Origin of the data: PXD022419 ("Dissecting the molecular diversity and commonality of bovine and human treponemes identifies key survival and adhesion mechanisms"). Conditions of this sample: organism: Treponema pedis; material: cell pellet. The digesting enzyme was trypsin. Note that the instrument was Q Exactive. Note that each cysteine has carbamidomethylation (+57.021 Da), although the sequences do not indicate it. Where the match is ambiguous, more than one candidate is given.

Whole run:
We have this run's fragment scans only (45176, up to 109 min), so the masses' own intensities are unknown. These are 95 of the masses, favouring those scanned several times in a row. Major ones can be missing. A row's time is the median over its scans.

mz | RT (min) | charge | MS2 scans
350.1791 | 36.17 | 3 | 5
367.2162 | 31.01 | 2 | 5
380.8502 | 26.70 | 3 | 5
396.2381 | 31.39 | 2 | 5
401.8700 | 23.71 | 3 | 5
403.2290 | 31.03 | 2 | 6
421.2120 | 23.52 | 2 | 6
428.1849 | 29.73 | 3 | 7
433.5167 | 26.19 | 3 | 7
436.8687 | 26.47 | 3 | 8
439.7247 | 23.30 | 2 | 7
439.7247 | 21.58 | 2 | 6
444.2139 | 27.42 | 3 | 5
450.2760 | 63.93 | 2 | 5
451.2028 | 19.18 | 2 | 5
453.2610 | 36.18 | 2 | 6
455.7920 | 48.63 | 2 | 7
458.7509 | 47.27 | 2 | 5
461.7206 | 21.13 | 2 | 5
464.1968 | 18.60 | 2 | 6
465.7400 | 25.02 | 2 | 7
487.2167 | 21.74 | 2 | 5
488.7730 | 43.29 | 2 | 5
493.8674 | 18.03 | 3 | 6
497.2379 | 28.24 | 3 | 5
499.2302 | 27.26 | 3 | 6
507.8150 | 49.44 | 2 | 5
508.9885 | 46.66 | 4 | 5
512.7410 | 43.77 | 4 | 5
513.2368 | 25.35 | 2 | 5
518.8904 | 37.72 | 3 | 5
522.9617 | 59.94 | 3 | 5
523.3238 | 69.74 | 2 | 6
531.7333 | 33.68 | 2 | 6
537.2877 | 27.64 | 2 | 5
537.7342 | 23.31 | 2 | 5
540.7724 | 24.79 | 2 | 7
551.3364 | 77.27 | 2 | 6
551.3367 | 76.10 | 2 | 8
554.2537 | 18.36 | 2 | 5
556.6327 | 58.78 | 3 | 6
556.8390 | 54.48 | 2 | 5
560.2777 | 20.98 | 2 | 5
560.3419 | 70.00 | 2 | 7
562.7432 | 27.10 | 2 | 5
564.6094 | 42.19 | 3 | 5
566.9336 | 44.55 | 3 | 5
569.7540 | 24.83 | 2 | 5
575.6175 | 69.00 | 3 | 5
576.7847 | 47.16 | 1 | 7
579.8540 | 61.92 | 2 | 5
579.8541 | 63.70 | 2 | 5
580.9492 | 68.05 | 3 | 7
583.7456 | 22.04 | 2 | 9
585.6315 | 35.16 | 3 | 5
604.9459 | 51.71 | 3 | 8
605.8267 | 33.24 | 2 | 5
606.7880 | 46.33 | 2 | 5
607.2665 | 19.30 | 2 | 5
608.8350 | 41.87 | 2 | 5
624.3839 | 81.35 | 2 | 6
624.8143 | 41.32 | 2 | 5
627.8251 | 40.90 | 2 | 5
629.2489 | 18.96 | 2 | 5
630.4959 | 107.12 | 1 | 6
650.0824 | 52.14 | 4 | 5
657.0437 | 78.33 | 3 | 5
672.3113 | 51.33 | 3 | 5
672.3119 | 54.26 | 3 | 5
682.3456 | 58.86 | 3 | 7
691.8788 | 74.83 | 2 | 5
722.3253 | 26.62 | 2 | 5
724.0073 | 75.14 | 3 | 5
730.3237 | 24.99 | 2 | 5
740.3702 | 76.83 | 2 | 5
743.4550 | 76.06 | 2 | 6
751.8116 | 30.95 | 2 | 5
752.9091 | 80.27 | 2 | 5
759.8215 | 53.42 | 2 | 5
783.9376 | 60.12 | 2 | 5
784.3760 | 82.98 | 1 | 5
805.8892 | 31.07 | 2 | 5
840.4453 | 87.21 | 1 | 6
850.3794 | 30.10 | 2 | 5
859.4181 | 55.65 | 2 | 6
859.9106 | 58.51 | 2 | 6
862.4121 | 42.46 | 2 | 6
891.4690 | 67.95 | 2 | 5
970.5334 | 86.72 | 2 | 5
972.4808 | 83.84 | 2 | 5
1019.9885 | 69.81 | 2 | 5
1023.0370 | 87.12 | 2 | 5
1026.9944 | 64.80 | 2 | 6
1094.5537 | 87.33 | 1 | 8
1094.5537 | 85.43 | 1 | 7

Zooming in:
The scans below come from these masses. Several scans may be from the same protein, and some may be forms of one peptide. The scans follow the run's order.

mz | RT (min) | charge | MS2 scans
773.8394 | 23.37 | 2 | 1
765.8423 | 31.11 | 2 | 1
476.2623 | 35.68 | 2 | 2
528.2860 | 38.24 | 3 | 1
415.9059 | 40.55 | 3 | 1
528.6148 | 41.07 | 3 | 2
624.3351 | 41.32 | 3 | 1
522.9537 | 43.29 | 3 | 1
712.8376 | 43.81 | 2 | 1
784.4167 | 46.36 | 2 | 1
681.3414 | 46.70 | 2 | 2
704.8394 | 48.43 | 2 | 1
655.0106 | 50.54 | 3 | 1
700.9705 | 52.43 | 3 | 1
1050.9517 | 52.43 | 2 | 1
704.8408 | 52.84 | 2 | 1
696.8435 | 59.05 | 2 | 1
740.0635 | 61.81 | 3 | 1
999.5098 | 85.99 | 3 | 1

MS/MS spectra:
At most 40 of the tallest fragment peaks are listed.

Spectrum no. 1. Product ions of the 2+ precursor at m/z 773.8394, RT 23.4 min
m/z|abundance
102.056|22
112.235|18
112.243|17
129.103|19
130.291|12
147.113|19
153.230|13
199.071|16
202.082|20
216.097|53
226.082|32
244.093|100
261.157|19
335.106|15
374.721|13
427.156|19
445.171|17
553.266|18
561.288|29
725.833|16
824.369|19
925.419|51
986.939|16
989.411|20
Assignments: 244.093 = b2+; 216.097 = a2+; 226.082 = b2-H2O+; 102.056 = imm. E; 989.411 = y8+; 202.082 = internal NS; 427.156 = b4-H2O+; 261.157 = y2+; 147.113 = y1+; 129.103 = y1-H2O+; 553.266 = y4+; 445.171 = b4+
Peptide matches:
#1 NENSITTSM[Oxidation]EYNK (firm)

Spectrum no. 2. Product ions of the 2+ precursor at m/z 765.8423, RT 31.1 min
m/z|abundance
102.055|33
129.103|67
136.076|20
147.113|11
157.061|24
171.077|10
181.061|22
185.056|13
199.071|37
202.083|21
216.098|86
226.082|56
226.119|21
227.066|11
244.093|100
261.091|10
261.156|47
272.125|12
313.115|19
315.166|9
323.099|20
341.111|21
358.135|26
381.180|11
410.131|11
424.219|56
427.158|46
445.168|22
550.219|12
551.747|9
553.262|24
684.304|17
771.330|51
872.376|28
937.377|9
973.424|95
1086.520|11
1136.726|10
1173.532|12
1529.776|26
Compared with scan 1, the neutral mass is about 15.99 Da lighter. Recurring here: that scan's b2+, b4+, y1+, y2+ and y4+. Shifted by that mass: that scan's y8+ to 973.424.
Assignments: 244.093 = b2+; 973.424 = y8+; 216.098 = a2+; 129.103 = y1-H2O+; 424.219 = y3+; 226.082 = b2-H2O+; 771.330 = y6+; 261.156 = y2+; 427.158 = b4-H2O+; 102.055 = imm. E; 872.376 = y7+; 358.135 = b3+; 553.262 = y4+; 445.168 = b4+; 202.083 = internal NS; 341.111 = b3-NH3+; 136.076 = imm. Y; 684.304 = y5+; 1173.532 = y10+; 227.066 = b2-NH3+; 1086.520 = y9+; 147.113 = y1+; 261.091 = internal ME; 315.166 = internal NSI
Peptide matches:
#1 NENSITTSMEYNK (firm)

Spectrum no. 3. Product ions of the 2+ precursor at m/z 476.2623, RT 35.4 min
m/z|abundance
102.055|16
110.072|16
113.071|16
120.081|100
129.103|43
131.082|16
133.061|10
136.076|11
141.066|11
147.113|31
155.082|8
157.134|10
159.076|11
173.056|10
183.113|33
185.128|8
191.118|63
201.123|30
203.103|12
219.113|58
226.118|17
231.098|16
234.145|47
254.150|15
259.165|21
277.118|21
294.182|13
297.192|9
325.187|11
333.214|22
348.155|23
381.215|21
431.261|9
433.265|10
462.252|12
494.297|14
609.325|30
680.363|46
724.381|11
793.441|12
Assignments: 120.081 = imm. F; 191.118 = internal AF-CO; 219.113 = internal AF; 234.145 = y2+; 680.363 = y6+; 129.103 = y1-H2O+; 147.113 = y1+; 609.325 = y5+; 348.155 = internal AFE; 333.214 = y3+; 277.118 = internal FE; 131.082 = a2+; 102.055 = imm. E; 254.150 = b3-H2O+; 462.252 = y4+; 793.441 = y7+; 159.076 = b2+; 325.187 = b4-H2O+; 141.066 = b2-H2O+; 157.134 = internal LA-CO; 185.128 = internal LA
Peptide matches:
#1 GTLAFEVSK (firm)

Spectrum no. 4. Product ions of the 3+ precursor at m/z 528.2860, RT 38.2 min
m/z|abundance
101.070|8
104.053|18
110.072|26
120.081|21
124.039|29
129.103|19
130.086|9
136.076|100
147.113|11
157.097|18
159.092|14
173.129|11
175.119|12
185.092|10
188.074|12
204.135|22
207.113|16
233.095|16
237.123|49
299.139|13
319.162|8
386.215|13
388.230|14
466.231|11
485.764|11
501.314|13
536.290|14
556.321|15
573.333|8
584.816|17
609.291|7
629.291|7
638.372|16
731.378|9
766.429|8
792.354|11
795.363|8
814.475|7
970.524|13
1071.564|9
Assignments: 110.072 = imm. H; 204.135 = y2+; 129.103 = y1-H2O+; 104.053 = imm. M; 147.113 = y1+; 130.086 = y1-NH3+
Peptide matches:
#1 GM[Oxidation]SLVALHNGGGVGIGK (tentative)

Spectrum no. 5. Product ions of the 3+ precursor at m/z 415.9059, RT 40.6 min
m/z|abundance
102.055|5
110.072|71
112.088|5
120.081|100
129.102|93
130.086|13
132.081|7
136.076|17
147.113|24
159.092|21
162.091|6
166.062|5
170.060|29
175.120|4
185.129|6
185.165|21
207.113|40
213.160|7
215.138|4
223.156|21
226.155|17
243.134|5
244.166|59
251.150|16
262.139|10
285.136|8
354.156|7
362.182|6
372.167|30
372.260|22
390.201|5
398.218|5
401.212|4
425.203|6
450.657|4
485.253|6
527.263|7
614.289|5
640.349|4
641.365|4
Assignments: 120.081 = imm. F; 129.102 = y1-H2O+; 110.072 = imm. H; 244.166 = y2+; 207.113 = a2+; 372.167 = b3+; 147.113 = y1+; 372.260 = y3+; 223.156 = internal HI-CO; 226.155 = y2-H2O+; 251.150 = internal HI; 130.086 = y1-NH3+; 285.136 = internal FH; 354.156 = b3-H2O+; 527.263 = internal FHIE; 485.253 = b4+; 102.055 = imm. E; 398.218 = internal FHI; 390.201 = internal IEF; 243.134 = b4++; 614.289 = b5+
Peptide matches:
#1 SFHIEFIKPK (good)

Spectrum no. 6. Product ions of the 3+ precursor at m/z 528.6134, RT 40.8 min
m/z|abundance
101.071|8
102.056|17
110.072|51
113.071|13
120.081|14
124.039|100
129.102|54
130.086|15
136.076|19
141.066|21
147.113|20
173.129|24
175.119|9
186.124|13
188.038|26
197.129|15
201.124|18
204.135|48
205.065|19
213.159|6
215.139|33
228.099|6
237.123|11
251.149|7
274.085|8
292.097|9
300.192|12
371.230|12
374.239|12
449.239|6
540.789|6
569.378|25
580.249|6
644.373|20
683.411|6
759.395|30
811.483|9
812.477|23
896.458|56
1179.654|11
Assignments: 896.458 = y10+; 129.102 = y1-H2O+; 110.072 = imm. H; 204.135 = y2+; 759.395 = y9+; 141.066 = b2-CH4SO+; 147.113 = y1+; 644.373 = y8+; 205.065 = b2+; 130.086 = y1-NH3+; 186.124 = y2-H2O+; 300.192 = y3-NH3+; 371.230 = internal SLVA; 374.239 = y4+; 1179.654 = y13+; 292.097 = b3+; 274.085 = b3-H2O+; 540.789 = y12++; 228.099 = b3-CH4SO+
Peptide matches:
#1 GM[Oxidation]SLVALHN[Deamidated]GGGVGIGK (firm)

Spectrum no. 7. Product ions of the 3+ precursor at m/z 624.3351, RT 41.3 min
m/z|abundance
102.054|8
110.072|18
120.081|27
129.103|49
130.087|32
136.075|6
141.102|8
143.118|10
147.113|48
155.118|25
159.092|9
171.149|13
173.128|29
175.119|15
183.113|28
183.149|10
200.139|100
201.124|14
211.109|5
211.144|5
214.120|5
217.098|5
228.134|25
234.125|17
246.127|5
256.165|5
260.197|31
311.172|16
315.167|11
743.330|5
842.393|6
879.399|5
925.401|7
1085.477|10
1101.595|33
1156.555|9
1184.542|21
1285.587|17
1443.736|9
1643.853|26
Assignments: 200.139 = a2+; 129.103 = y1-H2O+; 147.113 = y1+; 1101.595 = y10+; 130.087 = y1-NH3+; 260.197 = y2+; 173.128 = internal TV-CO; 183.113 = internal TV-H2O; 1643.853 = y15+; 228.134 = b2+; 311.172 = b3-H2O+; 201.124 = internal TV; 315.167 = internal TVN; 1443.736 = y13+; 102.054 = imm. E; 211.109 = b2-NH3+; 214.120 = internal VN
Peptide matches:
#1 NLTVNIDARPSSDEVLK (good)

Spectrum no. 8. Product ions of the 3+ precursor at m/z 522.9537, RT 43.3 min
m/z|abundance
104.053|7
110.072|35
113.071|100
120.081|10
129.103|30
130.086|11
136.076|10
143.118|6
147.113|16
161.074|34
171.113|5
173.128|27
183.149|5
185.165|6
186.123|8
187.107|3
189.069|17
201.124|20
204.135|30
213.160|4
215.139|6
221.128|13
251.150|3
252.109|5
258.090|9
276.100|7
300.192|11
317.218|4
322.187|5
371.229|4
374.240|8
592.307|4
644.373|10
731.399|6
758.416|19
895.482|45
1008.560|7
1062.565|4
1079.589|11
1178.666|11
Compared with scan 6, this peptide measures about 16.98 Da lighter. Shared peaks include scan 6's y1+, y2+, y4+ and y8+.
Assignments: 895.482 = y10+; 110.072 = imm. H; 161.074 = a2+; 129.103 = y1-H2O+; 204.135 = y2+; 173.128 = internal SL-CO; 201.124 = internal SL; 758.416 = y9+; 189.069 = b2+; 147.113 = y1+; 300.192 = y3-NH3+; 130.086 = y1-NH3+; 1079.589 = y12+; 1178.666 = y13+; 644.373 = y8+; 258.090 = b3-H2O+; 374.240 = y4+; 186.123 = y2-H2O+; 276.100 = b3+; 104.053 = imm. M; 1008.560 = y11+; 143.118 = internal VA-CO; 185.165 = internal LV-CO; 171.113 = internal VA; 252.109 = internal HN; 322.187 = internal ALH; 317.218 = y3+; 1062.565 = y12-NH3+; 371.229 = internal SLVA; 213.160 = internal LV; 251.150 = internal LH; 187.107 = y2-NH3+
Peptide matches:
#1 GMSLVALHNGGGVGIGK (firm)

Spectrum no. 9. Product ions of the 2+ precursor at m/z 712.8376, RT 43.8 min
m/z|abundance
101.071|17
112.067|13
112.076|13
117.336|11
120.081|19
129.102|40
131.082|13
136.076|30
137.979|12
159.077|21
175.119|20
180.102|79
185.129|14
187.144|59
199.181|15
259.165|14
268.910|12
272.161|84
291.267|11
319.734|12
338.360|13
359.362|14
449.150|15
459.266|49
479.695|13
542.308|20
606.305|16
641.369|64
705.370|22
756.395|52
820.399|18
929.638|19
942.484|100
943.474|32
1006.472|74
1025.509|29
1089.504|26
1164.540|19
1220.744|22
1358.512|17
Assignments: 942.484 = y9-CH4SO+; 272.161 = b3+; 1006.472 = y9+; 641.369 = y7-CH4SO+; 756.395 = y8-CH4SO+; 459.266 = y5+; 705.370 = y7+; 159.077 = b2+; 542.308 = y6-CH4SO+; 175.119 = y1+; 820.399 = y8+; 606.305 = y6+; 449.150 = internal M[Oxidation]WD; 131.082 = a2+
Peptide matches:
#1 SAIM[Oxidation]WDVM[Oxidation]GGVAR (firm)

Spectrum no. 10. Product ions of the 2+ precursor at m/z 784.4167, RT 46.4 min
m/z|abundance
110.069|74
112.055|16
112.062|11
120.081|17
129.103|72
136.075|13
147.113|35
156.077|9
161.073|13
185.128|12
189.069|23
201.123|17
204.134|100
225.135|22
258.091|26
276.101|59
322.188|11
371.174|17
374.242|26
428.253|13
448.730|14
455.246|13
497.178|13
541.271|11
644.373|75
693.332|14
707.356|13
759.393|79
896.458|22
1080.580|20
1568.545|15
Compared with scan 8, this peptide measures about 0.98 Da heavier. Recurring here: scan 8's b2+, b3+, y1+, y2+, y4+ and y8+. Shifted by that mass: that scan's y9+ to 759.393, y10+ to 896.458, y12+ to 1080.580.
Assignments: 204.134 = y2+; 759.393 = y9+; 644.373 = y8+; 110.069 = imm. H; 129.103 = y1-H2O+; 276.101 = b3+; 147.113 = y1+; 258.091 = b3-H2O+; 374.242 = y4+; 189.069 = b2+; 896.458 = y10+; 1080.580 = y12+; 371.174 = b4-H2O+; 201.123 = internal SL; 448.730 = y10++; 161.073 = a2+; 185.128 = internal AL; 322.188 = internal ALH
Peptide matches:
#1 GMSLVALHN[Deamidated]GGGVGIGK (firm)

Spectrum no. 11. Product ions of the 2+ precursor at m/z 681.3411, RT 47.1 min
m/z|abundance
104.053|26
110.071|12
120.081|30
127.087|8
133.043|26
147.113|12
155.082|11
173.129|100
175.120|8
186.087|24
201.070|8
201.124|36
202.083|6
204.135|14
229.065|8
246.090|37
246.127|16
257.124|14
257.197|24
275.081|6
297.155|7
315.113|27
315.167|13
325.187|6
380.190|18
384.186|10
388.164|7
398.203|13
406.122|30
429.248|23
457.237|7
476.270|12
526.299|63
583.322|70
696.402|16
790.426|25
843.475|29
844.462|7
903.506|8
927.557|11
Assignments: 583.322 = y7+; 526.299 = y6+; 246.090 = b2+; 120.081 = imm. F; 406.122 = b3+; 843.475 = y9+; 133.043 = imm. C(cam); 104.053 = imm. M; 186.087 = internal GAG; 429.248 = y5+; 380.190 = internal PPGAG; 696.402 = y8+; 204.135 = y2+; 315.167 = y4-NH3+; 147.113 = y1+; 155.082 = internal GP; 127.087 = internal GP-CO; 229.065 = b2-NH3+; 388.164 = internal NCI; 275.081 = internal NC
Peptide matches:
#1 MNCIFLGPPGAGK (firm)

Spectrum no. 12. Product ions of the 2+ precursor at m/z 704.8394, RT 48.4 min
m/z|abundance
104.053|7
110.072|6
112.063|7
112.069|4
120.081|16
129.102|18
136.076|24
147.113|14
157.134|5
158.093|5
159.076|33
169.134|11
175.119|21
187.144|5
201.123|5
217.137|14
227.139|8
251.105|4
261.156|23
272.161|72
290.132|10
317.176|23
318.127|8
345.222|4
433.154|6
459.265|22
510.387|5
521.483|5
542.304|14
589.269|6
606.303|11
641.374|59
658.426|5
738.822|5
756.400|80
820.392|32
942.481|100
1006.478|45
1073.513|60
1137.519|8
Compared with scan 9, this peptide measures about 16.00 Da lighter. Recurring here: that scan's b2+, b3+, y1+, y5+, y6+, y8+ and y9+.
Assignments: 942.481 = y9-CH4SO+; 756.400 = y8-CH4SO+; 272.161 = b3+; 1073.513 = y10-CH4SO+; 641.374 = y7-CH4SO+; 1006.478 = y9+; 159.076 = b2+; 820.392 = y8+; 459.265 = y5+; 175.119 = y1+; 542.304 = y6-CH4SO+; 606.303 = y6+; 1137.519 = y10+; 104.053 = imm. M; 433.154 = internal MWD; 158.093 = y1-NH3+; 345.222 = y3+
Peptide matches:
#1 SAIMWDVM[Oxidation]GGVAR (firm)

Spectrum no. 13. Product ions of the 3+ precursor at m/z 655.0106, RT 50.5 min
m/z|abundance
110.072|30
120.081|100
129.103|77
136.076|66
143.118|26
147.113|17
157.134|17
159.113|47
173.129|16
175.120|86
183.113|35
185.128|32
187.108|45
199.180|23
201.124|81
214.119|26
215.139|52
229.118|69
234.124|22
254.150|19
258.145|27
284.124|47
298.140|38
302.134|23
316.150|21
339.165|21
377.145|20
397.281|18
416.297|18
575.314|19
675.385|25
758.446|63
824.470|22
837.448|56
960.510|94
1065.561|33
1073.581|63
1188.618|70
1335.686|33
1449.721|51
Assignments: 120.081 = imm. F; 960.510 = y8+; 175.120 = y1+; 201.124 = a2+; 1188.618 = y10+; 229.118 = b2+; 1073.581 = y9+; 758.446 = y6+; 1449.721 = y12+; 284.124 = internal DSV-H2O; 159.113 = internal SV-CO; 187.108 = internal SV; 298.140 = b3-H2O+; 1335.686 = y11+; 214.119 = internal VN; 302.134 = internal DSV; 316.150 = b3+; 377.145 = internal NFD; 416.297 = y3+
Peptide matches:
#1 IDSVVNFDISDNEVIKR (firm)

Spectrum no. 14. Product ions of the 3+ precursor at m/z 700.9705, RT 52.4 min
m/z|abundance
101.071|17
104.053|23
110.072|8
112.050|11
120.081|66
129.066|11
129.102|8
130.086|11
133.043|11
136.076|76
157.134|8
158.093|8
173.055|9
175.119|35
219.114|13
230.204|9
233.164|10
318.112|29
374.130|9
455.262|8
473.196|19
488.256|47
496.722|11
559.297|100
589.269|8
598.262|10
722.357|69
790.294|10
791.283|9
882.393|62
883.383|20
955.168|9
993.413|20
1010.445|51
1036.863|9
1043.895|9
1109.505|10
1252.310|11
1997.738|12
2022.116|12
Assignments: 559.297 = y6+; 136.076 = imm. Y; 722.357 = y7+; 882.393 = y8+; 1010.445 = y9+; 488.256 = y5+; 175.119 = y1+; 318.112 = internal MAD; 104.053 = imm. M; 993.413 = y9-NH3+; 473.196 = b5+; 101.071 = imm. Q; 129.066 = internal AG; 133.043 = imm. C(cam); 790.294 = b8+; 1109.505 = y10+; 374.130 = b4+; 173.055 = b2+; 158.093 = y1-NH3+
Peptide matches:
#1 DGSNVMADMAVQCYAGNAAR (firm)

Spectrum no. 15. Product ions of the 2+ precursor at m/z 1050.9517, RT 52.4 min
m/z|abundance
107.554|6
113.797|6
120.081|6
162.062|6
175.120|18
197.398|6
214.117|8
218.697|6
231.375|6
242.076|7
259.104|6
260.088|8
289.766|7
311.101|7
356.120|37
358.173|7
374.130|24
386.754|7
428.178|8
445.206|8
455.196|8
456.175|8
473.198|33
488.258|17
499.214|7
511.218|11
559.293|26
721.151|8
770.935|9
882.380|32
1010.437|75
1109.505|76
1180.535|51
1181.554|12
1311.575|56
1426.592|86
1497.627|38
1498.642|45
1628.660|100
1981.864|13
Same neutral mass as scan 14, in a different charge state and at about the same time. Recurring here: scan 14's b4+, b5+, y1+, y5+, y6+, y8+, y9+ and y10+.
Assignments: 1628.660 = y15+; 1426.592 = y13+; 1109.505 = y10+; 1010.437 = y9+; 1311.575 = y12+; 1180.535 = y11+; 1498.642 = y14+ M+1; 1497.627 = y14+; 356.120 = b4-H2O+; 473.198 = b5+; 882.380 = y8+; 559.293 = y6+; 374.130 = b4+; 175.120 = y1+; 488.258 = y5+; 455.196 = b5-H2O+; 214.117 = internal NV; 456.175 = b5-NH3+; 260.088 = b3+; 242.076 = b3-H2O+; 259.104 = internal GSN
Peptide matches:
#1 DGSNVMADMAVQCYAGNAAR (firm)

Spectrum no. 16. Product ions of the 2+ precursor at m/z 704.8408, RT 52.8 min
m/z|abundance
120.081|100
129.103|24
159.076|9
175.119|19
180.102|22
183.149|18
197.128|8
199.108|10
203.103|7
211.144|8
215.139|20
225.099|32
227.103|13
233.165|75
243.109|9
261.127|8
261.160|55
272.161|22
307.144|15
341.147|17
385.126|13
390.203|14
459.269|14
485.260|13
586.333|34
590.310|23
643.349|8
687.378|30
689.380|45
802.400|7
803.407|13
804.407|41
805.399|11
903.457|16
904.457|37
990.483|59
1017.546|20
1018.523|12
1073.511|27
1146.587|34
The same precursor as scan 12, but 4 min later. A modification may sit on another residue here, which would move the fragments between the two sites. The peaks in common include that scan's b2+, b3+, y1+ and y5+.
Assignments: 990.483 = y9+; 689.380 = y7+; 804.407 = y8+; 590.310 = y6+; 272.161 = b3+; 175.119 = y1+; 459.269 = y5+; 159.076 = b2+
Peptide matches:
#1 SAIM[Oxidation]WDVMGGVAR (firm)

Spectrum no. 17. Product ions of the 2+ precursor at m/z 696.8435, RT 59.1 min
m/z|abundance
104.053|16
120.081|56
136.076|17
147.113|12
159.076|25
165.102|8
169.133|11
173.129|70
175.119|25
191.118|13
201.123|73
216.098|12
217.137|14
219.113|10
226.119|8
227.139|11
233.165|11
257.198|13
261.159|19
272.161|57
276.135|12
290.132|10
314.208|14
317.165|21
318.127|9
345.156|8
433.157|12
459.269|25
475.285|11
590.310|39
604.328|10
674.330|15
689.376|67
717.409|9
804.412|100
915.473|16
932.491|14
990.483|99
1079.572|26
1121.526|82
Compared with scan 12, the neutral mass is about 15.99 Da lighter. The peaks in common include that scan's b2+, b3+, y1+ and y5+. Shifted by that mass: scan 12's y6+ to 590.310, y8+ to 804.412, y9+ to 990.483, y10+ to 1121.526.
Assignments: 804.412 = y8+; 990.483 = y9+; 1121.526 = y10+; 689.376 = y7+; 272.161 = b3+; 590.310 = y6+; 159.076 = b2+; 175.119 = y1+; 459.269 = y5+; 104.053 = imm. M; 433.157 = internal MWD; 290.132 = internal MW-CO; 318.127 = internal MW
Peptide matches:
#1 SAIMWDVMGGVAR (firm)
Apparently also in the isolation window: SLIFQSLENTIK/2 at m/z 696.89, with 147.113 = y1+; 201.123 = b2+; 314.208 = b3+; 475.285 = y4+; 604.328 = y5+; 1079.572 = y9+

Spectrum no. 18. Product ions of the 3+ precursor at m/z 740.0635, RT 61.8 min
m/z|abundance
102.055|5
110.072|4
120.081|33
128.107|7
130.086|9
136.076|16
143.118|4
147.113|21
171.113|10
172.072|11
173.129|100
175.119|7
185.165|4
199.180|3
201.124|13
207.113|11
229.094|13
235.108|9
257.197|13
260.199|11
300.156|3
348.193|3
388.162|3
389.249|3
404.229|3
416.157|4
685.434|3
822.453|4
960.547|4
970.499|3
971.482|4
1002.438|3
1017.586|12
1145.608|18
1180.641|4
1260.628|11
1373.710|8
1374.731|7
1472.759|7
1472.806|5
Assignments: 173.129 = a2+; 120.081 = imm. F; 147.113 = y1+; 1145.608 = y10+; 201.124 = b2+; 229.094 = internal NGG; 172.072 = internal NG; 260.199 = y2+; 1260.628 = y11+; 171.113 = internal GL; 130.086 = y1-NH3+; 1373.710 = y12+; 1472.806 = y13+; 102.055 = imm. E; 143.118 = internal GL-CO; 971.482 = b19-NH3++
Peptide matches:
#1 SINGGFGLVLDGSERVDEIIK (good)

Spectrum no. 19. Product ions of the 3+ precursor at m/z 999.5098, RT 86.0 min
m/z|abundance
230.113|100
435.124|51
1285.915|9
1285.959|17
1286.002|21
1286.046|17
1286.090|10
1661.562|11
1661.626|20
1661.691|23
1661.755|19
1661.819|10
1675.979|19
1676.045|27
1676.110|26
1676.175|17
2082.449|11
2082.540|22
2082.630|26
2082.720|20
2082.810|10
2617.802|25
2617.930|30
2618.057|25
Assignments: none
Peptide matches: not identified

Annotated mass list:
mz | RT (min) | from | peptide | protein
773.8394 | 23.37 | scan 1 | NENSITTSM[Oxidation]EYNK | hutU
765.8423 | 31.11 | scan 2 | NENSITTSMEYNK | hutU
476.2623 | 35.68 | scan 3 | GTLAFEVSK | adk
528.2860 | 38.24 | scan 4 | GM[Oxidation]SLVALHNGGGVGIGK (uncertain) | hutU, if the peptide is right
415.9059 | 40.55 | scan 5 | SFHIEFIKPK | adk
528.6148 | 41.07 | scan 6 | GM[Oxidation]SLVALHN[Deamidated]GGGVGIGK | hutU
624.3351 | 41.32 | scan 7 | NLTVNIDARPSSDEVLK | adk
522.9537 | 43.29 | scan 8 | GMSLVALHNGGGVGIGK | hutU
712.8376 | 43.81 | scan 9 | SAIM[Oxidation]WDVM[Oxidation]GGVAR | hutU
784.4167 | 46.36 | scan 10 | GMSLVALHN[Deamidated]GGGVGIGK | hutU
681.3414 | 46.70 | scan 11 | MNCIFLGPPGAGK | adk
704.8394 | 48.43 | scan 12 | SAIMWDVM[Oxidation]GGVAR | hutU
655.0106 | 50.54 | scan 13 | IDSVVNFDISDNEVIKR | adk
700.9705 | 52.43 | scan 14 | DGSNVMADMAVQCYAGNAAR | hutU
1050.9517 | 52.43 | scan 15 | DGSNVMADMAVQCYAGNAAR | hutU
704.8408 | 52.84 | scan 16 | SAIM[Oxidation]WDVMGGVAR | hutU
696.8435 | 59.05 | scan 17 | SAIMWDVMGGVAR | hutU
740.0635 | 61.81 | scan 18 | SINGGFGLVLDGSERVDEIIK | hutU
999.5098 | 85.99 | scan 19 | unknown | -

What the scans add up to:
- Scans 1, 2, 6, 8, 9, 10, 12, 14, 15, 16, 17 and 18: 5 peptides of Urocanate hydratase (hutU, S5ZXF6, Treponema pedis). These scans cover residues 558-628 and 634-646 of its 675 residues. Scan 4 may belong here too.
- Scans 3, 5, 7, 11 and 13: 5 peptides of Adenylate kinase (adk, S6A923, Treponema pedis). These scans cover residues 1-22, 102-118, 131-140 and 185-201 of its 209 residues.